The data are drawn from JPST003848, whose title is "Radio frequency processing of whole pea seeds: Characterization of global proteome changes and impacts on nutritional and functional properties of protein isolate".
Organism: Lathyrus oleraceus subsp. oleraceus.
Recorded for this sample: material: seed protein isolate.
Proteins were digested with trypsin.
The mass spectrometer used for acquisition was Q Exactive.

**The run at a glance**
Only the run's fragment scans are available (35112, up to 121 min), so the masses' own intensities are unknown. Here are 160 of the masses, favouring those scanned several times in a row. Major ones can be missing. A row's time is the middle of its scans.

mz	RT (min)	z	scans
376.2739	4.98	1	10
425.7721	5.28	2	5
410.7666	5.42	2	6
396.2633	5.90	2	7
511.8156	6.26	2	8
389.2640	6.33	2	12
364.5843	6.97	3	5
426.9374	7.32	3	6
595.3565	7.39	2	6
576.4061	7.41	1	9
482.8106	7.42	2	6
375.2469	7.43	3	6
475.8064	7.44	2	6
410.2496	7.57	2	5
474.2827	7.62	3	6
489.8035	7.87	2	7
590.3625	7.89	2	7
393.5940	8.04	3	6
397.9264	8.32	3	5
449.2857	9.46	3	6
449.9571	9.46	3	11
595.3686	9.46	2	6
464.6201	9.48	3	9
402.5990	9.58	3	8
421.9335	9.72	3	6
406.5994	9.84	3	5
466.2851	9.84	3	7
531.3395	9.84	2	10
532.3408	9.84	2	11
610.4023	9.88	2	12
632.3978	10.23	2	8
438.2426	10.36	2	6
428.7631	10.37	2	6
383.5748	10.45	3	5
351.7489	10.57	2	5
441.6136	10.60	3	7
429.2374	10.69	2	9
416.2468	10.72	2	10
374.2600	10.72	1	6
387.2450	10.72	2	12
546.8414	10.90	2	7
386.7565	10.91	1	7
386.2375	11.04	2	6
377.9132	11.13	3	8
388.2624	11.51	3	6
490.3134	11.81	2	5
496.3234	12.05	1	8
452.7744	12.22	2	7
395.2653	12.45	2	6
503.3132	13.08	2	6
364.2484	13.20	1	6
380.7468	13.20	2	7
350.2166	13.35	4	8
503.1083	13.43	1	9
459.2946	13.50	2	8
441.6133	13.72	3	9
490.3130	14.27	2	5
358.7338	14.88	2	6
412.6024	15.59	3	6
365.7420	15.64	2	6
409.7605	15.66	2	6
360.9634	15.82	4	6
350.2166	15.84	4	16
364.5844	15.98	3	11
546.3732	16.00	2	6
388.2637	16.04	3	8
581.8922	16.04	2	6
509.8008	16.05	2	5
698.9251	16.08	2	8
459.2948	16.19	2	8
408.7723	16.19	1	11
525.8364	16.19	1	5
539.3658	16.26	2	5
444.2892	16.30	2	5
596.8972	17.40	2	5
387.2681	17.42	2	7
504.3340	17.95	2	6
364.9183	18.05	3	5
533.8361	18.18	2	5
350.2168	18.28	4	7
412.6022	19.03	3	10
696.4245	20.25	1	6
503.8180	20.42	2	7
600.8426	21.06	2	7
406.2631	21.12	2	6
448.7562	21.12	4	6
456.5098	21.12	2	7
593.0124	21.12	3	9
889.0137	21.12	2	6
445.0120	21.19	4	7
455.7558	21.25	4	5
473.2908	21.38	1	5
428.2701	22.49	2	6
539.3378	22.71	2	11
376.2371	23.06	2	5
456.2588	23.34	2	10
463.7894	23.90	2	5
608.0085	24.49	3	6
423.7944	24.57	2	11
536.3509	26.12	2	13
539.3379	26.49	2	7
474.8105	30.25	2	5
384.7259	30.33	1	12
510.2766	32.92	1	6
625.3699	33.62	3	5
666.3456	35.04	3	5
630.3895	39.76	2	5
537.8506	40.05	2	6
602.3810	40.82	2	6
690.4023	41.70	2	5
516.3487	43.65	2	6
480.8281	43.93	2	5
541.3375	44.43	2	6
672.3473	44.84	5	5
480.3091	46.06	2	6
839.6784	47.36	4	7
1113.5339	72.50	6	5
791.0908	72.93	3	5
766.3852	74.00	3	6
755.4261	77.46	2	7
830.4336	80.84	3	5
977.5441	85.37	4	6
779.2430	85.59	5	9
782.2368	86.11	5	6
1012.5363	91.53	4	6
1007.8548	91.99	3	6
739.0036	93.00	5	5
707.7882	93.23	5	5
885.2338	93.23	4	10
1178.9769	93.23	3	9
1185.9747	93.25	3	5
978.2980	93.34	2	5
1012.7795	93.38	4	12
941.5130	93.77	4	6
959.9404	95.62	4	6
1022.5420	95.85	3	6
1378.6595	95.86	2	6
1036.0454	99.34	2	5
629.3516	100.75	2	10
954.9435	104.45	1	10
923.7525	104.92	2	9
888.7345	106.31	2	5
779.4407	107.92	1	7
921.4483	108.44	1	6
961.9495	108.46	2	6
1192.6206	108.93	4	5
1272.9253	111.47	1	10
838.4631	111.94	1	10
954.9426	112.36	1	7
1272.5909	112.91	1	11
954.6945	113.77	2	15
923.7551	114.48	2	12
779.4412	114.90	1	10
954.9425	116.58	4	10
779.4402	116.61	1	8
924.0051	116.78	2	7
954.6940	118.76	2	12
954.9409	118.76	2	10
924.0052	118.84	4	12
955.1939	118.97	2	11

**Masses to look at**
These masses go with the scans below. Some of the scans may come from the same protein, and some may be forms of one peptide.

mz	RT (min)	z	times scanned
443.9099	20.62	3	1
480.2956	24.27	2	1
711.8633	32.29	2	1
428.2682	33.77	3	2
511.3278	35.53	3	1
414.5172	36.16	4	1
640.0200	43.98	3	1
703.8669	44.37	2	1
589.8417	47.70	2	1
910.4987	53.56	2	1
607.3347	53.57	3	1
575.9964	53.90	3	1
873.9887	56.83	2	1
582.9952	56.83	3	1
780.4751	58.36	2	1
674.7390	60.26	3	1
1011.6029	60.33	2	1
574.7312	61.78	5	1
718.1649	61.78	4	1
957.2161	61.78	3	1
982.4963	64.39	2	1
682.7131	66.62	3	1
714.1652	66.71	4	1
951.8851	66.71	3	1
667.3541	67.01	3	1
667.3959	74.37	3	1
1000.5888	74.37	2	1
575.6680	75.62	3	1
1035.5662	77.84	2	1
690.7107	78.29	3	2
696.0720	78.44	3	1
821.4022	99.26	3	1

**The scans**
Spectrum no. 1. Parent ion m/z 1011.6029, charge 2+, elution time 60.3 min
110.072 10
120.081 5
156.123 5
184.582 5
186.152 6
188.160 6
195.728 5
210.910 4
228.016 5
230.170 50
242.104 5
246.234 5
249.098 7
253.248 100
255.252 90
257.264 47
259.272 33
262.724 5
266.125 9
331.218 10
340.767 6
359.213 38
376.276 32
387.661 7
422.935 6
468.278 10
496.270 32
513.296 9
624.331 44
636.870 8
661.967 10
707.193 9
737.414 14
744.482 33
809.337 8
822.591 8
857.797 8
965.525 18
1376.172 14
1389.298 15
Peak labels: 376.276 -> y1; 744.482 -> y5; 359.213 -> b1; 496.270 -> b2; 624.331 -> b3; 737.414 -> b4; 965.525 -> b6; 331.218 -> a1; 468.278 -> a2; 110.072 -> imm. H; 230.170 -> whole tag
Proposed sequence: (tmt)-EHQIIDTLVGPTLK(tmt)
Match probability: 99%
Protein: Small ribosomal subunit protein uS5 (KIW84_061277, A0A9D4W535)

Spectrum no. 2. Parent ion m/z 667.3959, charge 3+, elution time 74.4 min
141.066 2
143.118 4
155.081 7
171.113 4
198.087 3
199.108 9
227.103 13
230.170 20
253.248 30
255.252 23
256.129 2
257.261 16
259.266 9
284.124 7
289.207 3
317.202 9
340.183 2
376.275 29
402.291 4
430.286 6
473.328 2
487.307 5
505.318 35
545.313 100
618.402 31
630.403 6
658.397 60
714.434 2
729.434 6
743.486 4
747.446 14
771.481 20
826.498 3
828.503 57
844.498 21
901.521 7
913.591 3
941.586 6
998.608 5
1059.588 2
Peak labels: 376.275 -> y1; 505.318 -> y2; 618.402 -> y3; 747.446 -> y4; 844.498 -> y5; 901.521 -> y6; 1059.588 -> y8; 317.202 -> b1; 430.286 -> b2; 545.313 -> b3; 658.397 -> b4; 771.481 -> b5; 828.503 -> b6; 941.586 -> b7; 998.608 -> b8; 487.307 -> y2-H2O; 729.434 -> y4-H2O; 289.207 -> a1; 402.291 -> a2; 630.403 -> a4; 743.486 -> a5; 913.591 -> a7; 143.118 -> IG-CO internal; 155.081 -> GP internal; 171.113 -> IG internal; 199.108 -> PE-CO internal; 227.103 -> PE internal; 256.129 -> TGP internal; 284.124 -> GPE internal; 230.170 -> whole tag
Proposed sequence: (tmt)-SIDIIGLGTGPELEK(tmt)
Match probability: 99%
Protein: Cytosol aminopeptidase domain-containing protein (KIW84_040262, A0A9D4X719)

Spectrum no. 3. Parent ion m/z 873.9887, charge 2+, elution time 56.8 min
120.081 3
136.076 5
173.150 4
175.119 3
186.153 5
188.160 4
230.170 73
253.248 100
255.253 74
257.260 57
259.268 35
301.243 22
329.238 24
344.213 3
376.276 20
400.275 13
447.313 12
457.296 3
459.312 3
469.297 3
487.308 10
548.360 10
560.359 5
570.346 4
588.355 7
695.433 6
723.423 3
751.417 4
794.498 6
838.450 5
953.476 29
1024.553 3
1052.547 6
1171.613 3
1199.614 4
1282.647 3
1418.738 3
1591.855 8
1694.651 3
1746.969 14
Peak labels: 376.276 -> y1; 447.313 -> y2; 548.360 -> y3; 695.433 -> y4; 794.498 -> y5; 1418.738 -> y11; 329.238 -> b1; 400.275 -> b2; 487.308 -> b3; 588.355 -> b4; 751.417 -> b5; 838.450 -> b6; 953.476 -> b7; 1052.547 -> b8; 1199.614 -> b9; 469.297 -> b3-H2O; 570.346 -> b4-H2O; 1282.647 -> b10-H2O; 301.243 -> a1; 459.312 -> a3; 560.359 -> a4; 723.423 -> a5; 1024.553 -> a8; 1171.613 -> a9; 1746.969 -> parent; 120.081 -> imm. F; 136.076 -> imm. Y; 230.170 -> whole tag
Proposed sequence: (tmt)-VASTYSDVFTAK(tmt)
Match probability: 99%
Protein: Cytosol aminopeptidase domain-containing protein (KIW84_040262, A0A9D4X719)

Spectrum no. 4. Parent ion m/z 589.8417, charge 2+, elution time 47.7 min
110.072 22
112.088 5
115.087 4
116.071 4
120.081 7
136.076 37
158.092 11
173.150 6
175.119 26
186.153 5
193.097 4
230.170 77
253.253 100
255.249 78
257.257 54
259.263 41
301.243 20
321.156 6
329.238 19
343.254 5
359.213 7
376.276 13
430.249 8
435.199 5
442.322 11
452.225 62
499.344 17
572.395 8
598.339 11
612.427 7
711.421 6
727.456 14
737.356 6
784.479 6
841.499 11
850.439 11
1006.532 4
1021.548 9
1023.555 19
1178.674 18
Peak labels: 175.119 -> y1; 452.225 -> y4; 737.356 -> y7; 850.439 -> y8; 329.238 -> b1; 442.322 -> b2; 499.344 -> b3; 612.427 -> b4; 727.456 -> b5; 784.479 -> b6; 841.499 -> b7; 158.092 -> y1-NH3; 321.156 -> y2-NH3; 435.199 -> y4-NH3; 301.243 -> a1; 1178.674 -> parent; 112.088 -> imm. R-NH3; 136.076 -> imm. Y; 230.170 -> whole tag
Proposed sequence: (tmt)-VLGIDGGYR
Match probability: 99%
Protein: ATP-dependent 6-phosphofructokinase (PFK, A0A9D4WK30)

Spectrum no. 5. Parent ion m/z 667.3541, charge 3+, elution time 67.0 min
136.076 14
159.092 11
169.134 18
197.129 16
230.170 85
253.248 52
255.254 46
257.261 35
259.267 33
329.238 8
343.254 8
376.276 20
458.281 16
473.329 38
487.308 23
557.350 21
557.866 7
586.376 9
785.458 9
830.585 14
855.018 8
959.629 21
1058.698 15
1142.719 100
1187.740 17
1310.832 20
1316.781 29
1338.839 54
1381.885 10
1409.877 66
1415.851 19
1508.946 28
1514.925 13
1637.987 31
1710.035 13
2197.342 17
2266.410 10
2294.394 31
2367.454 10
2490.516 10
Peak labels: 376.276 -> y1; 343.254 -> b1; 136.076 -> imm. Y; 159.092 -> imm. W; 230.170 -> whole tag
Proposed sequence: (tmt)-LPLEESYWETM(ox)K(tmt)
Match probability: 60%
Protein: Cytosol aminopeptidase domain-containing protein (KIW84_040262, A0A9D4X719), if the peptide is right
Looks chimeric with: (tmt)-VEVVEK(tmt)PVAVEAVEK(tmt)PVVVEEVEK(tmt)PK(tmt) [z=6] - 458.281 -> b2; 473.329 -> y2; 557.350 -> b3; 785.458 -> b5; 830.585 -> y3; 959.629 -> y4; 1058.698 -> y5; 1142.719 -> b6; 1187.740 -> y6; 1316.781 -> y7; 1338.839 -> b8; 1409.877 -> b9; 1415.851 -> y8; 1508.946 -> b10; 1514.925 -> y9; 1637.987 -> b11; 2197.342 -> y13; 2294.394 -> b15; 2367.454 -> y15; 2490.516 -> b17

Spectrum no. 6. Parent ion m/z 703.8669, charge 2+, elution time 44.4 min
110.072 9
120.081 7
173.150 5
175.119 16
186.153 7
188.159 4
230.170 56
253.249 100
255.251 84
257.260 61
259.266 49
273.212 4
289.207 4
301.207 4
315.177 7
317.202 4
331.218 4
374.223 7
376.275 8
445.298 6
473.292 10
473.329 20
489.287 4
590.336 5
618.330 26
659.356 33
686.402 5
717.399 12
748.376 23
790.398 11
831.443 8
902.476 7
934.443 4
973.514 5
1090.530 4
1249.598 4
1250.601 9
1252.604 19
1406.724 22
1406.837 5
Peak labels: 175.119 -> y1; 748.376 -> y7; 934.443 -> y9; 1090.530 -> y11; 317.202 -> b1; 374.223 -> b2; 473.292 -> b3; 659.356 -> b5; 790.398 -> b6; 289.207 -> a1; 445.298 -> a3; 1406.724 -> parent; 230.170 -> whole tag
Proposed sequence: (tmt)-SGVADMLNTGGR
Match probability: 99%
Protein: Cytosol aminopeptidase domain-containing protein (KIW84_040262, A0A9D4X719)

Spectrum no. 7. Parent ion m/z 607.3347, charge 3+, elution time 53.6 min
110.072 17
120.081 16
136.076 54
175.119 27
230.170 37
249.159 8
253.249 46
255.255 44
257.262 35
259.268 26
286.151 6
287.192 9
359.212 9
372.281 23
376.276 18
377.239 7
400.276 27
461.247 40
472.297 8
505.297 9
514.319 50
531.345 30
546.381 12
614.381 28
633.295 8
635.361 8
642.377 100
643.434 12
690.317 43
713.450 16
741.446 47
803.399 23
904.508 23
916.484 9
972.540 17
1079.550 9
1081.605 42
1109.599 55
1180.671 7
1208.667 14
Peak labels: 175.119 -> y1; 461.247 -> y4; 633.295 -> y6; 690.317 -> y7; 803.399 -> y8; 916.484 -> y9; 1079.550 -> y10; 287.192 -> b1; 400.276 -> b2; 514.319 -> b3; 642.377 -> b4; 741.446 -> b5; 904.508 -> b6; 286.151 -> y2-NH3; 372.281 -> a2; 614.381 -> a4; 713.450 -> a5; 136.076 -> imm. Y; 230.170 -> whole tag
Proposed sequence: (tmt)-GINQVYIIGGDGTQR
Match probability: 99%
Protein: ATP-dependent 6-phosphofructokinase (PFK, A0A9D4WK30)

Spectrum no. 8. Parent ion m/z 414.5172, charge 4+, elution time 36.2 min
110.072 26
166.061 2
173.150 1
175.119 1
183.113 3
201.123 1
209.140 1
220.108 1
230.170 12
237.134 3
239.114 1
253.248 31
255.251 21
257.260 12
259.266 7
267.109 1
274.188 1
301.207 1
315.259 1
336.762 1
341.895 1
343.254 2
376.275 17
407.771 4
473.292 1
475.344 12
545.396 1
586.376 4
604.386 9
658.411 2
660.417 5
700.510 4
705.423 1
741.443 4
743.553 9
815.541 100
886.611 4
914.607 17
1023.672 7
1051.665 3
Peak labels: 376.275 -> y1; 475.344 -> y2; 604.386 -> y3; 741.443 -> y4; 343.254 -> b1; 700.510 -> b2; 815.541 -> b3; 914.607 -> b4; 1051.665 -> b5; 586.376 -> y3-H2O; 315.259 -> a1; 886.611 -> a4; 1023.672 -> a5; 209.140 -> VH-CO internal; 237.134 -> VH internal; 239.114 -> HE-CO internal; 267.109 -> HE internal; 473.292 -> K(tmt)D internal; 110.072 -> imm. H; 230.170 -> whole tag
Proposed sequence: (tmt)-LK(tmt)DVHEVK(tmt)
Match probability: 99%
Protein: ATP-dependent 6-phosphofructokinase (PFK, A0A9D4WK30)

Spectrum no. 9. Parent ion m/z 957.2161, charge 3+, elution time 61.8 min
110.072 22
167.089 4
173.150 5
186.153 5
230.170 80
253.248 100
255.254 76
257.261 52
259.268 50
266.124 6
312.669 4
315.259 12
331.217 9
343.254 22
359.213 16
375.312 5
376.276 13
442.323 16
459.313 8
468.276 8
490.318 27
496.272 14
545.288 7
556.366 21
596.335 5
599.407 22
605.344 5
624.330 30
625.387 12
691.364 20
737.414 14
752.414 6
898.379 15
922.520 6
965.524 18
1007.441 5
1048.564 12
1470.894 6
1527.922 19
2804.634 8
Compared with scan 1, the neutral mass is about 847.44 Da heavier. The peaks in common include scan 1's b1, b2, b3, b4, b6 and y1.
Peak labels: 376.276 -> y1; 359.213 -> b1; 496.272 -> b2; 624.330 -> b3; 312.669 -> b3^2; 737.414 -> b4; 965.524 -> b6; 459.313 -> y2-CH4SO; 1470.894 -> y9-CH4SO; 1527.922 -> y10-CH4SO; 1048.564 -> b7-H2O; 331.217 -> a1; 468.276 -> a2; 596.335 -> a3; 110.072 -> imm. H; 230.170 -> whole tag
Proposed sequence: (tmt)-EHQIIDTLVGPTLK(tmt)DEVM(ox)K(tmt)
Match probability: 90%
Protein: Small ribosomal subunit protein uS5 (KIW84_061277, A0A9D4W535)

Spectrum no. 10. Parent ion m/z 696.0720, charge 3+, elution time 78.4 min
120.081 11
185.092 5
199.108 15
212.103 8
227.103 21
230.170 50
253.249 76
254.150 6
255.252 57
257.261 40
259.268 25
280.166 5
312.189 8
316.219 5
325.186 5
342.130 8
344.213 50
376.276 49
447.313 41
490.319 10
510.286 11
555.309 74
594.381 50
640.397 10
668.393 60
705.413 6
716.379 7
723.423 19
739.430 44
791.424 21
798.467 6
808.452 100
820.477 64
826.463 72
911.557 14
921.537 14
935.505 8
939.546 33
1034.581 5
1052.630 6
Peak labels: 376.276 -> y1; 447.313 -> y2; 594.381 -> y3; 723.423 -> y4; 820.477 -> y5; 935.505 -> y6; 1034.581 -> y7; 344.213 -> b1; 555.309 -> b3; 668.393 -> b4; 739.430 -> b5; 826.463 -> b6; 939.546 -> b7; 1052.630 -> b8; 705.413 -> y4-H2O; 808.452 -> b6-H2O; 921.537 -> b7-H2O; 316.219 -> a1; 640.397 -> a4; 798.467 -> a6; 911.557 -> a7; 199.108 -> PE-CO internal; 212.103 -> PN internal; 227.103 -> PE internal; 325.186 -> PNL internal; 342.130 -> DPE internal; 120.081 -> imm. F; 230.170 -> whole tag
Proposed sequence: (tmt)-NPNLASLIVDPEFAK(tmt)
Match probability: 99%
Protein: 6-phosphogluconate dehydrogenase, decarboxylating (KIW84_070766, A0A9D4VGJ8)

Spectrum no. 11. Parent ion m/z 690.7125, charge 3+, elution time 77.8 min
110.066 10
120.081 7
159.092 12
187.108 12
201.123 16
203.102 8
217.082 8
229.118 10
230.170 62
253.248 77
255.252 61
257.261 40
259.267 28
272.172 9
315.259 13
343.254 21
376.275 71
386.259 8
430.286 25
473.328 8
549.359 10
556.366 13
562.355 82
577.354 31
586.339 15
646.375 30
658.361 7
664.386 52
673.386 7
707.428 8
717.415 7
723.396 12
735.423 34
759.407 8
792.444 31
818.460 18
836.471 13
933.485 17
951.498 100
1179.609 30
Peak labels: 376.275 -> y1; 562.355 -> y2; 792.444 -> y4; 343.254 -> b1; 430.286 -> b2; 577.354 -> b3; 664.386 -> b4; 735.423 -> b5; 836.471 -> b6; 951.498 -> b7; 1179.609 -> b9; 673.386 -> y3-H2O; 646.375 -> b4-H2O; 717.415 -> b5-H2O; 818.460 -> b6-H2O; 933.485 -> b7-H2O; 315.259 -> a1; 549.359 -> a3; 707.428 -> a5; 201.123 -> VT internal; 217.082 -> TD internal; 229.118 -> DI internal; 120.081 -> imm. F; 159.092 -> imm. W; 230.170 -> whole tag
Proposed sequence: (tmt)-ISFSATDIDVTEWK(tmt)
Match probability: 99%
Protein: Cytosol aminopeptidase domain-containing protein (KIW84_040262, A0A9D4X719)

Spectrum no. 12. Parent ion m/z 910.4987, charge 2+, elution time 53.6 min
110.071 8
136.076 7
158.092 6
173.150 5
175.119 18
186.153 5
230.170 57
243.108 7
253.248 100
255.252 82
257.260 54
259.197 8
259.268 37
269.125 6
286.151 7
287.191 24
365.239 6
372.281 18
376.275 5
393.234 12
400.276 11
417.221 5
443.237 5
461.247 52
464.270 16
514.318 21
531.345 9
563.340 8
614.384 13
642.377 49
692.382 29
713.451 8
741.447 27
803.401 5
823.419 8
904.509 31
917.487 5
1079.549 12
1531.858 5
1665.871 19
The same neutral mass as scan 7, in a different charge state and at about the same time. Shared peaks include that scan's b3, b4, b5, b6, y1, y4, y8 and y10.
Peak labels: 175.119 -> y1; 461.247 -> y4; 803.401 -> y8; 1079.549 -> y10; 287.191 -> b1; 400.276 -> b2; 514.318 -> b3; 642.377 -> b4; 741.447 -> b5; 904.509 -> b6; 158.092 -> y1-NH3; 286.151 -> y2-NH3; 443.237 -> y4-H2O; 259.197 -> a1; 372.281 -> a2; 614.384 -> a4; 713.451 -> a5; 136.076 -> imm. Y; 230.170 -> whole tag
Proposed sequence: (tmt)-GINQVYIIGGDGTQR
Match probability: 99%
Protein: ATP-dependent 6-phosphofructokinase (PFK, A0A9D4WK30)

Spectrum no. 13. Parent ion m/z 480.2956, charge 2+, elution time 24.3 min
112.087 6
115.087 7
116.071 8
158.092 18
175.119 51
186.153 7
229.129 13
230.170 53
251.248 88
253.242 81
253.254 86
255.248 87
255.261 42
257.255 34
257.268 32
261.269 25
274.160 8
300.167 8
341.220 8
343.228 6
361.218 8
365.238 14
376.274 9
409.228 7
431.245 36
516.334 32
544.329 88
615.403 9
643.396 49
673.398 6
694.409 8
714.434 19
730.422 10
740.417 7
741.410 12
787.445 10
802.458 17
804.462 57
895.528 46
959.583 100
Peak labels: 175.119 -> y1; 673.398 -> y7; 431.245 -> b3; 544.329 -> b4; 643.396 -> b5; 714.434 -> b6; 158.092 -> y1-NH3; 229.129 -> y2-NH3; 300.167 -> y3-NH3; 516.334 -> a4; 615.403 -> a5; 959.583 -> parent; 341.220 -> GIVA internal; 112.087 -> imm. R-NH3; 230.170 -> whole tag
Proposed sequence: (tmt)-GSGIVAAR
Match probability: 99%
Protein: Small ribosomal subunit protein uS5 (KIW84_061277, A0A9D4W535)

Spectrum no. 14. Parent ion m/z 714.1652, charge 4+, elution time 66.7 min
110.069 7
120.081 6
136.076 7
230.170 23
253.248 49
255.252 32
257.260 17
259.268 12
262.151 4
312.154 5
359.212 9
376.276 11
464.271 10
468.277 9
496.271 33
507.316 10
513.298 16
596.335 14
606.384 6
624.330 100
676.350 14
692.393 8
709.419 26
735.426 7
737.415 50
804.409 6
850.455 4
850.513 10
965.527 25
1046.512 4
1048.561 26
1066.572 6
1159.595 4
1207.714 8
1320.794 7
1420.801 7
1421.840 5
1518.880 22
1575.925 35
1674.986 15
Relative to scan 9, the neutral mass is about 15.99 Da lighter. The peaks in common include scan 9's b1, b2, b3, b4, b6 and y1.
Peak labels: 376.276 -> y1; 507.316 -> y2; 606.384 -> y3; 735.426 -> y4; 850.455 -> y5; 1207.714 -> y6; 1320.794 -> y7; 1421.840 -> y8; 1575.925 -> y10; 1674.986 -> y11; 359.212 -> b1; 496.271 -> b2; 624.330 -> b3; 737.415 -> b4; 965.527 -> b6; 1066.572 -> b7; 1048.561 -> b7-H2O; 468.277 -> a2; 596.335 -> a3; 709.419 -> a4; 230.170 -> whole tag
Proposed sequence: (tmt)-EHQIIDTLVGPTLK(tmt)DEVMK(tmt)
Match probability: 99%
Protein: Small ribosomal subunit protein uS5 (KIW84_061277, A0A9D4W535)

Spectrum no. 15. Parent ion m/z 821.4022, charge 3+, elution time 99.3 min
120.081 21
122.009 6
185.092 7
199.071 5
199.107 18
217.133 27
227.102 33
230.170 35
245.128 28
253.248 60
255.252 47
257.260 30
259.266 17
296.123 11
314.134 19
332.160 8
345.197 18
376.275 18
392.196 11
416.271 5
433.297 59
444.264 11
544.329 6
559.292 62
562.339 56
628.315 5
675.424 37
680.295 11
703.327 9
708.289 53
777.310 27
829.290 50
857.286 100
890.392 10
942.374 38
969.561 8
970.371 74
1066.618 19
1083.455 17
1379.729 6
Peak labels: 376.275 -> y1; 433.297 -> y2; 562.339 -> y3; 675.424 -> y4; 969.561 -> y6; 1066.618 -> y7; 1379.729 -> y10; 345.197 -> b1; 444.264 -> b2; 559.292 -> b3; 708.289 -> b4; 857.286 -> b5; 970.371 -> b6; 1083.455 -> b7; 544.329 -> y3-H2O; 416.271 -> a2; 680.295 -> a4; 829.290 -> a5; 942.374 -> a6; 185.092 -> SP internal; 199.107 -> PE-CO internal; 217.133 -> PF-CO internal; 227.102 -> PE internal; 245.128 -> PF internal; 296.123 -> PES-H2O internal; 314.134 -> PES internal; 332.160 -> SPF internal; 392.196 -> PFF internal; 120.081 -> imm. F; 230.170 -> whole tag
Proposed sequence: [+229.1629]-DVDC[+45.9877]C[+45.9877]LIPESPFFLEGK[+229.1629]
Match probability: 90%
Protein: ATP-dependent 6-phosphofructokinase (PFK, A0A9D4WK30)

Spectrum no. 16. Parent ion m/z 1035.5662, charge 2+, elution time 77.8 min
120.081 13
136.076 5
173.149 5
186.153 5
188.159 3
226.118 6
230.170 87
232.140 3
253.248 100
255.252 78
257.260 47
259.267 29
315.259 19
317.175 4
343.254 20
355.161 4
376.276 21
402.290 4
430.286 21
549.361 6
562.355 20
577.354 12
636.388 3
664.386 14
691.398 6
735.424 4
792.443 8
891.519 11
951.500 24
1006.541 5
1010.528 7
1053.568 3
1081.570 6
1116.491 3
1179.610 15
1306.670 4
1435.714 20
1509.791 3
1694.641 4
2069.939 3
The same neutral mass as scan 11, in a different charge state and at about the same time. Shared peaks include scan 11's b3, b4, b5, b7, b9, y1, y2 and y4.
Peak labels: 376.276 -> y1; 562.355 -> y2; 691.398 -> y3; 792.443 -> y4; 891.519 -> y5; 1006.541 -> y6; 343.254 -> b1; 430.286 -> b2; 577.354 -> b3; 664.386 -> b4; 735.424 -> b5; 951.500 -> b7; 1179.610 -> b9; 315.259 -> a1; 402.290 -> a2; 549.361 -> a3; 636.388 -> a4; 120.081 -> imm. F; 230.170 -> whole tag
Proposed sequence: (tmt)-ISFSATDIDVTEWK(tmt)
Match probability: 99%
Protein: Cytosol aminopeptidase domain-containing protein (KIW84_040262, A0A9D4X719)

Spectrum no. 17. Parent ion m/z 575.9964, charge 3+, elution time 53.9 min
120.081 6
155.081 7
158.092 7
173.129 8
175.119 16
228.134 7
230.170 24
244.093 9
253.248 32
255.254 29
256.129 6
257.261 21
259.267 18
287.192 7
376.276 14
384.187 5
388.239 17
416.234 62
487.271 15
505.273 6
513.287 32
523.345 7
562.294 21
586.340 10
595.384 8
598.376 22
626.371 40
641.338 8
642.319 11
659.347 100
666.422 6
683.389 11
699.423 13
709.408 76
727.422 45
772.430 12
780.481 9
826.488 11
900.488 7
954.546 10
Peak labels: 175.119 -> y1; 505.273 -> y4; 562.294 -> y5; 659.347 -> y6; 772.430 -> y7; 900.488 -> y8; 287.192 -> b1; 416.234 -> b2; 513.287 -> b3; 626.371 -> b4; 727.422 -> b5; 826.488 -> b6; 954.546 -> b7; 158.092 -> y1-NH3; 641.338 -> y6-H2O; 642.319 -> y6-NH3; 709.408 -> b5-H2O; 388.239 -> a2; 598.376 -> a4; 699.423 -> a5; 155.081 -> PG internal; 228.134 -> VQ internal; 256.129 -> PGT internal; 384.187 -> PGTQ internal; 230.170 -> whole tag
Proposed sequence: (tmt)-GEPLTVQLPGTQTR
Match probability: 99%
Protein: UDP-glucuronate decarboxylase (KIW84_057832, A0A9D4X711)

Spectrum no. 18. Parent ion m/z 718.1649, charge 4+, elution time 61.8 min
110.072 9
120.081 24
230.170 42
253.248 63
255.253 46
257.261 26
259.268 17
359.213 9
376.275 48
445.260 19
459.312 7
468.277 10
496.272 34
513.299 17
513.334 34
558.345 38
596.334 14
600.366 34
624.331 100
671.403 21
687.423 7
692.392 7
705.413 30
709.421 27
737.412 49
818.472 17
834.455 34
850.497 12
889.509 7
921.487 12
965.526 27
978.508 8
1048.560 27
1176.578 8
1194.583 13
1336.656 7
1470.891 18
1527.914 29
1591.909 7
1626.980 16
Same neutral mass as scan 9, in a different charge state and at about the same time. Recurring here: scan 9's b1, b2, b3, b4, b6 and y1.
Peak labels: 376.275 -> y1; 1591.909 -> y10; 359.213 -> b1; 496.272 -> b2; 624.331 -> b3; 737.412 -> b4; 850.497 -> b5; 965.526 -> b6; 459.312 -> y2-CH4SO; 687.423 -> y4-CH4SO; 1470.891 -> y9-CH4SO; 1527.914 -> y10-CH4SO; 1626.980 -> y11-CH4SO; 1048.560 -> b7-H2O; 468.277 -> a2; 596.334 -> a3; 709.421 -> a4; 110.072 -> imm. H; 230.170 -> whole tag
Proposed sequence: (tmt)-EHQIIDTLVGPTLK(tmt)DEVM(ox)K(tmt)
Match probability: 90%
Protein: Small ribosomal subunit protein uS5 (KIW84_061277, A0A9D4W535)

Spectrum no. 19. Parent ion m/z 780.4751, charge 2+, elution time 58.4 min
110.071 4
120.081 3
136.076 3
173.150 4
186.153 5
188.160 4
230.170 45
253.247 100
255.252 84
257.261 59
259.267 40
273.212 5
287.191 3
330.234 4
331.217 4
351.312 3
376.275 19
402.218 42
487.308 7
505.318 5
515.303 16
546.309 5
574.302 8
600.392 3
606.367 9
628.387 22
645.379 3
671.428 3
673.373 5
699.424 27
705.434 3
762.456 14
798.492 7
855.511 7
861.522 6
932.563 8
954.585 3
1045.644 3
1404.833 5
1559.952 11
Peak labels: 376.275 -> y1; 505.318 -> y2; 606.367 -> y3; 705.434 -> y4; 762.456 -> y5; 861.522 -> y6; 932.563 -> y7; 1045.644 -> y8; 287.191 -> b1; 402.218 -> b2; 515.303 -> b3; 628.387 -> b4; 699.424 -> b5; 798.492 -> b6; 855.511 -> b7; 954.585 -> b8; 487.308 -> a3; 600.392 -> a4; 671.428 -> a5; 230.170 -> whole tag
Proposed sequence: (tmt)-GDILAVGVTEK(tmt)
Match probability: 99%
Protein: Cytosol aminopeptidase domain-containing protein (KIW84_040262, A0A9D4X719)

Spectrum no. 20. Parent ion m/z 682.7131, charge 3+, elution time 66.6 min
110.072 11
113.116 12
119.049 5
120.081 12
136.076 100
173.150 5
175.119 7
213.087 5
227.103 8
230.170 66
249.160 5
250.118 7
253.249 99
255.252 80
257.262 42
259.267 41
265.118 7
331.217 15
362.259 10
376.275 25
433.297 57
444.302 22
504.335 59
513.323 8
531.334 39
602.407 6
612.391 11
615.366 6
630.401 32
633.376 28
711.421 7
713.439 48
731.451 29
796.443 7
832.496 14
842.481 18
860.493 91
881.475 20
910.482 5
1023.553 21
Peak labels: 376.275 -> y1; 433.297 -> y2; 504.335 -> y3; 633.376 -> y4; 796.443 -> y5; 910.482 -> y6; 331.217 -> b1; 444.302 -> b2; 531.334 -> b3; 630.401 -> b4; 731.451 -> b5; 860.493 -> b6; 1023.553 -> b7; 615.366 -> y4-H2O; 513.323 -> b3-H2O; 612.391 -> b4-H2O; 713.439 -> b5-H2O; 842.481 -> b6-H2O; 602.407 -> a4; 832.496 -> a6; 136.076 -> imm. Y; 230.170 -> whole tag
Proposed sequence: (tmt)-TISVTEYLNYEAGK(tmt)
Match probability: 99%
Protein: methionine--tRNA ligase (KIW84_073848, A0A9D4ZZL0)

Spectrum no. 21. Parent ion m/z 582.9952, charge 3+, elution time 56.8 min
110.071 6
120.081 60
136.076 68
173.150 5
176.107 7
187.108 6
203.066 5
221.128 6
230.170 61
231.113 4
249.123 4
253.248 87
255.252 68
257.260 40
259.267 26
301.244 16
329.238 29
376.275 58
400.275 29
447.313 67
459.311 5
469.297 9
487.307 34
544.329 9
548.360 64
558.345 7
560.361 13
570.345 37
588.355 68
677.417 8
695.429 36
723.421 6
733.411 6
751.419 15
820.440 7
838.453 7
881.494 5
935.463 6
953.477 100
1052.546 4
Same neutral mass as scan 3, in a different charge state and at about the same time. Recurring here: scan 3's b5, b6, b7, b8, y1, y2, y3 and y4.
Peak labels: 376.275 -> y1; 447.313 -> y2; 548.360 -> y3; 695.429 -> y4; 329.238 -> b1; 400.275 -> b2; 487.307 -> b3; 588.355 -> b4; 751.419 -> b5; 838.453 -> b6; 953.477 -> b7; 1052.546 -> b8; 677.417 -> y4-H2O; 469.297 -> b3-H2O; 570.345 -> b4-H2O; 733.411 -> b5-H2O; 820.440 -> b6-H2O; 935.463 -> b7-H2O; 301.244 -> a1; 459.311 -> a3; 560.361 -> a4; 723.421 -> a5; 203.066 -> SD internal; 221.128 -> FT-CO internal; 231.113 -> FT-H2O internal; 249.123 -> FT internal; 120.081 -> imm. F; 136.076 -> imm. Y; 230.170 -> whole tag
Proposed sequence: (tmt)-VASTYSDVFTAK(tmt)
Match probability: 99%
Protein: Cytosol aminopeptidase domain-containing protein (KIW84_040262, A0A9D4X719)

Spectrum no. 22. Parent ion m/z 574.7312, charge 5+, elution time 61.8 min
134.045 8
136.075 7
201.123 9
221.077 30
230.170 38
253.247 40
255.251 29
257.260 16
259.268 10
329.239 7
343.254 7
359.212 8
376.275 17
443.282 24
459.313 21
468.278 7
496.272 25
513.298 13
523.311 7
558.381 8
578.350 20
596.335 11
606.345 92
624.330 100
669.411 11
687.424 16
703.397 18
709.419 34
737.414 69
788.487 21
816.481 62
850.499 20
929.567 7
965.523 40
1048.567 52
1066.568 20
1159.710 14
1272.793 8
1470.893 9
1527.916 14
Same neutral mass as scan 9, in a different charge state and at about the same time. Recurring here: scan 9's b1, b2, b3, b4, b6 and y1.
Peak labels: 376.275 -> y1; 523.311 -> y2; 359.212 -> b1; 496.272 -> b2; 624.330 -> b3; 737.414 -> b4; 850.499 -> b5; 965.523 -> b6; 1066.568 -> b7; 459.313 -> y2-CH4SO; 558.381 -> y3-CH4SO; 687.424 -> y4-CH4SO; 1159.710 -> y6-CH4SO; 1272.793 -> y7-CH4SO; 1470.893 -> y9-CH4SO; 1527.916 -> y10-CH4SO; 1048.567 -> b7-H2O; 468.278 -> a2; 596.335 -> a3; 709.419 -> a4; 230.170 -> whole tag
Proposed sequence: (tmt)-EHQIIDTLVGPTLK(tmt)DEVM(ox)K(tmt)
Match probability: 99%
Protein: Small ribosomal subunit protein uS5 (KIW84_061277, A0A9D4W535)

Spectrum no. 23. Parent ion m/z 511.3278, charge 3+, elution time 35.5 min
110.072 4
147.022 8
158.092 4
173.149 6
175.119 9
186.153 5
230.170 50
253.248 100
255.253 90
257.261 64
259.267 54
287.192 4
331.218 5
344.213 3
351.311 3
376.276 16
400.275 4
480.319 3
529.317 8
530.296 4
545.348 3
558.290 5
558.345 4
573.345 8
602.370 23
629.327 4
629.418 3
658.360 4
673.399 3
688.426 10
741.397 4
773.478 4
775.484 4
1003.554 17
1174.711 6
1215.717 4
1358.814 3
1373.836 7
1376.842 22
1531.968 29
Peak labels: 376.276 -> y1; 602.370 -> y3; 480.319 -> y4^2; 331.218 -> b1; 573.345 -> b3; 545.348 -> a3; 1531.968 -> parent; 230.170 -> whole tag
Proposed sequence: (tmt)-TLEK(tmt)PEK(tmt)
Match probability: 90%
Protein: GTPase-activating protein 8 (KIW84_043541, A0A9D4XFG3)

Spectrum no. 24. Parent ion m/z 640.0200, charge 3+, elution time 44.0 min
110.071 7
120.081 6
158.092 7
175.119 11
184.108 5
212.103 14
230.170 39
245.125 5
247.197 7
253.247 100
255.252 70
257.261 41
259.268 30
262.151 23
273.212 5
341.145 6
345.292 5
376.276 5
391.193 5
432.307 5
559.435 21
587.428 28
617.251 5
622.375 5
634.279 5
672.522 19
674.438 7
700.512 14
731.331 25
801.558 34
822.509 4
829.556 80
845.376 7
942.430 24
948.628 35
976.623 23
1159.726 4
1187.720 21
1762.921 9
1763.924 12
Peak labels: 175.119 -> y1; 262.151 -> y2; 391.193 -> y3; 634.279 -> y5; 731.331 -> y6; 845.376 -> y7; 942.430 -> y8; 587.428 -> b1; 700.512 -> b2; 829.556 -> b3; 976.623 -> b4; 1187.720 -> b6; 158.092 -> y1-NH3; 245.125 -> y2-NH3; 617.251 -> y5-NH3; 559.435 -> a1; 672.522 -> a2; 801.558 -> a3; 948.628 -> a4; 1159.726 -> a6; 184.108 -> PN-CO internal; 212.103 -> PN internal; 341.145 -> PNE internal; 120.081 -> imm. F; 230.170 -> whole tag
Proposed sequence: (tmt)-K(tmt)IEFPNPNEESR
Match probability: 99%
Protein: 26S proteasome regulatory subunit 8 A (KIW84_072483, A0A9D4ZXA7)

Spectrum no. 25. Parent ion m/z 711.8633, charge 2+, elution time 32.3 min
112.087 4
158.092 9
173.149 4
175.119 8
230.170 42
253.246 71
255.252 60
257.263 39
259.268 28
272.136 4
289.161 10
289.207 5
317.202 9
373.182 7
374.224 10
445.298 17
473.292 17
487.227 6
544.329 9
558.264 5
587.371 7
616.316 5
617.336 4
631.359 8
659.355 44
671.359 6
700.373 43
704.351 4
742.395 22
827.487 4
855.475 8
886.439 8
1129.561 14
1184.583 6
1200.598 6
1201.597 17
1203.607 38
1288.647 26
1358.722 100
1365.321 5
Relative to scan 6, this peptide measures about 15.99 Da heavier. The peaks in common include that scan's b1, b2, b3, b5 and y1.
Peak labels: 175.119 -> y1; 289.161 -> y3; 617.336 -> y6; 317.202 -> b1; 374.224 -> b2; 473.292 -> b3; 544.329 -> b4; 659.355 -> b5; 158.092 -> y1-NH3; 272.136 -> y3-NH3; 373.182 -> y4-NH3; 487.227 -> y5-NH3; 700.373 -> y7-CH4SO; 886.439 -> y9-CH4SO; 742.395 -> b6-CH4SO; 855.475 -> b7-CH4SO; 289.207 -> a1; 445.298 -> a3; 631.359 -> a5; 112.087 -> imm. R-NH3; 230.170 -> whole tag
Proposed sequence: (tmt)-SGVADM(ox)LNTGGR
Match probability: 99%
Protein: Cytosol aminopeptidase domain-containing protein (KIW84_040262, A0A9D4X719)

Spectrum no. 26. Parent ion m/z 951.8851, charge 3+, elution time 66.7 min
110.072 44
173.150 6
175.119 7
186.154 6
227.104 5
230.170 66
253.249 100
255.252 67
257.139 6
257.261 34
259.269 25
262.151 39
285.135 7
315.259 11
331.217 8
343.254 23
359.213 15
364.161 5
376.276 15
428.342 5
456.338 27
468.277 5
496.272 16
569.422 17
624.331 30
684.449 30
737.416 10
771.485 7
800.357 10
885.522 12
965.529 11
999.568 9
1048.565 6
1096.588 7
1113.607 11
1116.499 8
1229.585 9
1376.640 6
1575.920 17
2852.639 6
Same neutral mass as scan 14, at another charge and at about the same time. The peaks in common include that scan's b1, b2, b3, b4, b6, y1 and y10.
Peak labels: 376.276 -> y1; 1575.920 -> y10; 359.213 -> b1; 496.272 -> b2; 624.331 -> b3; 737.416 -> b4; 965.529 -> b6; 1048.565 -> b7-H2O; 331.217 -> a1; 468.277 -> a2; 110.072 -> imm. H; 230.170 -> whole tag
Proposed sequence: (tmt)-EHQIIDTLVGPTLK(tmt)DEVMK(tmt)
Match probability: 90%
Protein: Small ribosomal subunit protein uS5 (KIW84_061277, A0A9D4W535)
Looks chimeric with: (tmt)-IIIDSNNNPEHFLTTNPYYDSR [z=3] - 175.119 -> y1; 262.151 -> y2; 456.338 -> b2; 569.422 -> b3; 684.449 -> b4; 771.485 -> b5; 800.357 -> y6; 885.522 -> b6; 999.568 -> b7; 1113.607 -> b8; 1116.499 -> y9; 1229.585 -> y10

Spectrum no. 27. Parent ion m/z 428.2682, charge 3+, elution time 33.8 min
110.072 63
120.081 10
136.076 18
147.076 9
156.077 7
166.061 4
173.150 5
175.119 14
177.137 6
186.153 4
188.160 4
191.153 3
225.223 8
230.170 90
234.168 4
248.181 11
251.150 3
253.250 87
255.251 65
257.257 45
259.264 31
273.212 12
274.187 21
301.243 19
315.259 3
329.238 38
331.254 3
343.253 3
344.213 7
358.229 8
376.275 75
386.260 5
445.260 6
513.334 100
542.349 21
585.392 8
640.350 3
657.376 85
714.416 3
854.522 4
Peak labels: 376.275 -> y1; 513.334 -> y2; 329.238 -> b1; 542.349 -> b3; 657.376 -> b4; 640.350 -> b4-NH3; 445.260 -> b6-H2O^2; 301.243 -> a1; 251.150 -> IH internal; 110.072 -> imm. H; 230.170 -> whole tag
Proposed sequence: (tmt)-VVNDIHK(tmt)
Match probability: 95%
Protein: ATP-dependent 6-phosphofructokinase (PFK, A0A9D4WK30)

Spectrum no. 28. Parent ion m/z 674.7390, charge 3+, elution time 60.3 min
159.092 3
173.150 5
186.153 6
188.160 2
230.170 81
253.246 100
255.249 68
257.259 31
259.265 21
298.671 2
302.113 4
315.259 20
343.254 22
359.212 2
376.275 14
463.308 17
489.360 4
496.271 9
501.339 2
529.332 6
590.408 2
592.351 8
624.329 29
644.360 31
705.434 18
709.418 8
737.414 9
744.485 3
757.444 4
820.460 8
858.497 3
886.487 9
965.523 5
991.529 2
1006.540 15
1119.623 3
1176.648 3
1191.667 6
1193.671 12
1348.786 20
The same neutral mass as scan 1, in a different charge state and at about the same time. The peaks in common include that scan's b1, b2, b3, b4, b6, y1 and y5.
Peak labels: 376.275 -> y1; 489.360 -> y2; 590.408 -> y3; 744.485 -> y5; 359.212 -> b1; 496.271 -> b2; 624.329 -> b3; 737.414 -> b4; 965.523 -> b6; 709.418 -> a4; 230.170 -> whole tag
Proposed sequence: (tmt)-EHQIIDTLVGPTLK(tmt)
Match probability: 90%
Protein: Small ribosomal subunit protein uS5 (KIW84_061277, A0A9D4W535)
Looks chimeric with: (tmt)-IWDLESK(tmt) [z=2] - 463.308 -> y2; 529.332 -> b2; 592.351 -> y3; 644.360 -> b3; 705.434 -> y4; 757.444 -> b4; 820.460 -> y5; 886.487 -> b5; 1006.540 -> y6

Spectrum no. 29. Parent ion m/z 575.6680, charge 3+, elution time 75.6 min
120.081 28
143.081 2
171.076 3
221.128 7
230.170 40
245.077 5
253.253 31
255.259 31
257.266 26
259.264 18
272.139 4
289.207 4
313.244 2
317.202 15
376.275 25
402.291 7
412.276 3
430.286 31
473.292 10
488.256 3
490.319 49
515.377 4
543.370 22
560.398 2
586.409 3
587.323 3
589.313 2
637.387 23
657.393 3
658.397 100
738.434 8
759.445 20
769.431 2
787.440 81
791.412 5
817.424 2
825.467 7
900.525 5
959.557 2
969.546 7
Peak labels: 376.275 -> y1; 490.319 -> y2; 637.387 -> y3; 738.434 -> y4; 825.467 -> y5; 317.202 -> b1; 430.286 -> b2; 543.370 -> b3; 658.397 -> b4; 787.440 -> b5; 900.525 -> b6; 473.292 -> y2-NH3; 412.276 -> b2-H2O; 769.431 -> b5-H2O; 969.546 -> b7-H2O; 289.207 -> a1; 402.291 -> a2; 515.377 -> a3; 759.445 -> a5; 245.077 -> DE internal; 120.081 -> imm. F; 230.170 -> whole tag
Proposed sequence: (tmt)-SLLDELSTFNK(tmt)
Match probability: 99%
Protein: Outer envelope pore protein 16-2, chloroplastic (KIW84_040881, A0A9D5AQE3)

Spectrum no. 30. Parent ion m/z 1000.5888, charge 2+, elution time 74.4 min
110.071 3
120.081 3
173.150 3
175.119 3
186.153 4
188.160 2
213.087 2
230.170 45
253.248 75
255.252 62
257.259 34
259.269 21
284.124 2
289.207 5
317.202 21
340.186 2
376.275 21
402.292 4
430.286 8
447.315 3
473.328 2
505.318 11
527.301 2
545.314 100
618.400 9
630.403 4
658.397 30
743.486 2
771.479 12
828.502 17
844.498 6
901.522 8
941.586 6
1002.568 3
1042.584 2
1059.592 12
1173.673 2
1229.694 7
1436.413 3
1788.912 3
The same neutral mass as scan 2, in a different charge state and at about the same time. Recurring here: that scan's b6, b7, y1, y2, y3, y5, y6 and y8.
Peak labels: 376.275 -> y1; 505.318 -> y2; 618.400 -> y3; 844.498 -> y5; 901.522 -> y6; 1002.568 -> y7; 1059.592 -> y8; 1229.694 -> y10; 317.202 -> b1; 430.286 -> b2; 545.314 -> b3; 658.397 -> b4; 771.479 -> b5; 828.502 -> b6; 941.586 -> b7; 527.301 -> b3-H2O; 289.207 -> a1; 402.292 -> a2; 630.403 -> a4; 743.486 -> a5; 284.124 -> GPE internal; 340.186 -> PEL internal; 230.170 -> whole tag
Proposed sequence: (tmt)-SIDIIGLGTGPELEK(tmt)
Match probability: 99%
Protein: Cytosol aminopeptidase domain-containing protein (KIW84_040262, A0A9D4X719)

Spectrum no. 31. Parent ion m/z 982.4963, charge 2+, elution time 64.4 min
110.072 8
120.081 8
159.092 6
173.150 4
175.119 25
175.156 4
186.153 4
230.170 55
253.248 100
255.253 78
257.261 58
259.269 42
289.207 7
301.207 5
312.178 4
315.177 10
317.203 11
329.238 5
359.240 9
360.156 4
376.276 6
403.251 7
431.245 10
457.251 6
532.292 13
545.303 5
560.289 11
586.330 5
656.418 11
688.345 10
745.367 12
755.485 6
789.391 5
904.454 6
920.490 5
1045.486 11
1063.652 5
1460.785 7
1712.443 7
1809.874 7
Peak labels: 175.119 -> y1; 359.240 -> y3; 545.303 -> y5; 317.203 -> b1; 431.245 -> b2; 560.289 -> b3; 688.345 -> b4; 745.367 -> b5; 1045.486 -> b7; 789.391 -> y7-NH3; 289.207 -> a1; 403.251 -> a2; 532.292 -> a3; 120.081 -> imm. F; 159.092 -> imm. W; 230.170 -> whole tag
Proposed sequence: (tmt)-SNEQGWNLNFGELAR
Match probability: 99%
Protein: 6-phosphogluconate dehydrogenase, decarboxylating (KIW84_070766, A0A9D4VGJ8)

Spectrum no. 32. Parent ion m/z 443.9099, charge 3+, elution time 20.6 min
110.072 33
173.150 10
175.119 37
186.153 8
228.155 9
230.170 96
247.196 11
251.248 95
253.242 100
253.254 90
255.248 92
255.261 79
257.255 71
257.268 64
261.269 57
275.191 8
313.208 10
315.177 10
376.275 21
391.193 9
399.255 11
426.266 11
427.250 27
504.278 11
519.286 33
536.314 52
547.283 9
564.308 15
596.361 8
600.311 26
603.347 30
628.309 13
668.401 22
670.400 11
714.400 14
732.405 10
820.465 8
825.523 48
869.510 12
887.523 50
Peak labels: 175.119 -> y1; 391.193 -> y3; 504.278 -> y4; 603.347 -> y5; 628.309 -> b3; 427.250 -> b2-CH4SO; 564.308 -> b3-CH4SO; 600.311 -> a3; 110.072 -> imm. H; 230.170 -> whole tag
Proposed sequence: (tmt)-M(ox)NHVVITDR
Match probability: 70%
Protein: ATP-dependent 6-phosphofructokinase (PFK, A0A9D4WK30), if the peptide is right

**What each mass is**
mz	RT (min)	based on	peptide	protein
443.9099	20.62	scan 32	(tmt)-M(ox)NHVVITDR (uncertain)	PFK, if the peptide is right
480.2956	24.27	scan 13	(tmt)-GSGIVAAR	Small ribosomal subunit protein uS5 (A0A9D4W535)
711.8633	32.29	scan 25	(tmt)-SGVADM(ox)LNTGGR	Cytosol aminopeptidase domain-containing protein (A0A9D4X719)
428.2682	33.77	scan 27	(tmt)-VVNDIHK(tmt)	PFK
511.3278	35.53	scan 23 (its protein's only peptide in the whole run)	(tmt)-TLEK(tmt)PEK(tmt)	GTPase-activating protein 8 (A0A9D4XFG3) (rests on one peptide)
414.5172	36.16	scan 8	(tmt)-LK(tmt)DVHEVK(tmt)	PFK
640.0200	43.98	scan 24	(tmt)-K(tmt)IEFPNPNEESR	26S proteasome regulatory subunit 8 A (A0A9D4ZXA7)
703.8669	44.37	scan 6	(tmt)-SGVADMLNTGGR	Cytosol aminopeptidase domain-containing protein (A0A9D4X719)
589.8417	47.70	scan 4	(tmt)-VLGIDGGYR	PFK
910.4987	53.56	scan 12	(tmt)-GINQVYIIGGDGTQR	PFK
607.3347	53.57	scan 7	(tmt)-GINQVYIIGGDGTQR	PFK
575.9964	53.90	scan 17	(tmt)-GEPLTVQLPGTQTR	UDP-glucuronate decarboxylase (A0A9D4X711)
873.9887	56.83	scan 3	(tmt)-VASTYSDVFTAK(tmt)	Cytosol aminopeptidase domain-containing protein (A0A9D4X719)
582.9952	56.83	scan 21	(tmt)-VASTYSDVFTAK(tmt)	Cytosol aminopeptidase domain-containing protein (A0A9D4X719)
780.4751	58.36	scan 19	(tmt)-GDILAVGVTEK(tmt)	Cytosol aminopeptidase domain-containing protein (A0A9D4X719)
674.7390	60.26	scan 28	(tmt)-EHQIIDTLVGPTLK(tmt)	Small ribosomal subunit protein uS5 (A0A9D4W535)
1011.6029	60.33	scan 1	(tmt)-EHQIIDTLVGPTLK(tmt)	Small ribosomal subunit protein uS5 (A0A9D4W535)
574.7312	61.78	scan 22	(tmt)-EHQIIDTLVGPTLK(tmt)DEVM(ox)K(tmt)	Small ribosomal subunit protein uS5 (A0A9D4W535)
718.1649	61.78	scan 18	(tmt)-EHQIIDTLVGPTLK(tmt)DEVM(ox)K(tmt)	Small ribosomal subunit protein uS5 (A0A9D4W535)
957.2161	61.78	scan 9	(tmt)-EHQIIDTLVGPTLK(tmt)DEVM(ox)K(tmt)	Small ribosomal subunit protein uS5 (A0A9D4W535)
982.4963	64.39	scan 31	(tmt)-SNEQGWNLNFGELAR	6-phosphogluconate dehydrogenase, decarboxylating (A0A9D4VGJ8)
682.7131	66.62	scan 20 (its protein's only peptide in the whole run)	(tmt)-TISVTEYLNYEAGK(tmt)	methionine--tRNA ligase (A0A9D4ZZL0) (rests on one peptide)
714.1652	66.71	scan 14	(tmt)-EHQIIDTLVGPTLK(tmt)DEVMK(tmt)	Small ribosomal subunit protein uS5 (A0A9D4W535)
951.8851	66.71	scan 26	(tmt)-EHQIIDTLVGPTLK(tmt)DEVMK(tmt)	Small ribosomal subunit protein uS5 (A0A9D4W535)
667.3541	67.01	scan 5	(tmt)-LPLEESYWETM(ox)K(tmt) (uncertain)	Cytosol aminopeptidase domain-containing protein (A0A9D4X719), if the peptide is right
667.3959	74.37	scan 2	(tmt)-SIDIIGLGTGPELEK(tmt)	Cytosol aminopeptidase domain-containing protein (A0A9D4X719)
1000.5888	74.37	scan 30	(tmt)-SIDIIGLGTGPELEK(tmt)	Cytosol aminopeptidase domain-containing protein (A0A9D4X719)
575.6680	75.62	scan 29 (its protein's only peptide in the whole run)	(tmt)-SLLDELSTFNK(tmt)	Outer envelope pore protein 16-2, chloroplastic (A0A9D5AQE3) (rests on one peptide)
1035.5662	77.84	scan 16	(tmt)-ISFSATDIDVTEWK(tmt)	Cytosol aminopeptidase domain-containing protein (A0A9D4X719)
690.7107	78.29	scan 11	(tmt)-ISFSATDIDVTEWK(tmt)	Cytosol aminopeptidase domain-containing protein (A0A9D4X719)
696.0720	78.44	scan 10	(tmt)-NPNLASLIVDPEFAK(tmt)	6-phosphogluconate dehydrogenase, decarboxylating (A0A9D4VGJ8)
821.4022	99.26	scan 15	[+229.1629]-DVDC[+45.9877]C[+45.9877]LIPESPFFLEGK[+229.1629]	PFK

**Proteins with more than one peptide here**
- Scans 1, 9, 13, 14, 18, 22, 26 and 28: 3 peptides of Small ribosomal subunit protein uS5 (KIW84_061277, A0A9D4W535). These scans cover residues 77-95 and 188-195 of its 277 residues.
- Scans 2, 3, 6, 11, 16, 19, 21, 25 and 30: 5 peptides of Cytosol aminopeptidase domain-containing protein (KIW84_040262, A0A9D4X719). These scans cover residues 71-95, 231-245, 283-294 and 508-519 of its 574 residues. Scan 5 may belong here too.
- Scans 4, 7, 8, 12, 15 and 27: 5 peptides of ATP-dependent 6-phosphofructokinase (PFK, A0A9D4WK30). These scans cover residues 127-135, 149-155, 181-195, 281-297 and 456-463 of its 497 residues. Scan 32 may belong here too.
- Scans 10 and 31: 2 peptides of 6-phosphogluconate dehydrogenase, decarboxylating (KIW84_070766, A0A9D4VGJ8). These scans cover residues 357-371 and 394-408 of its 492 residues.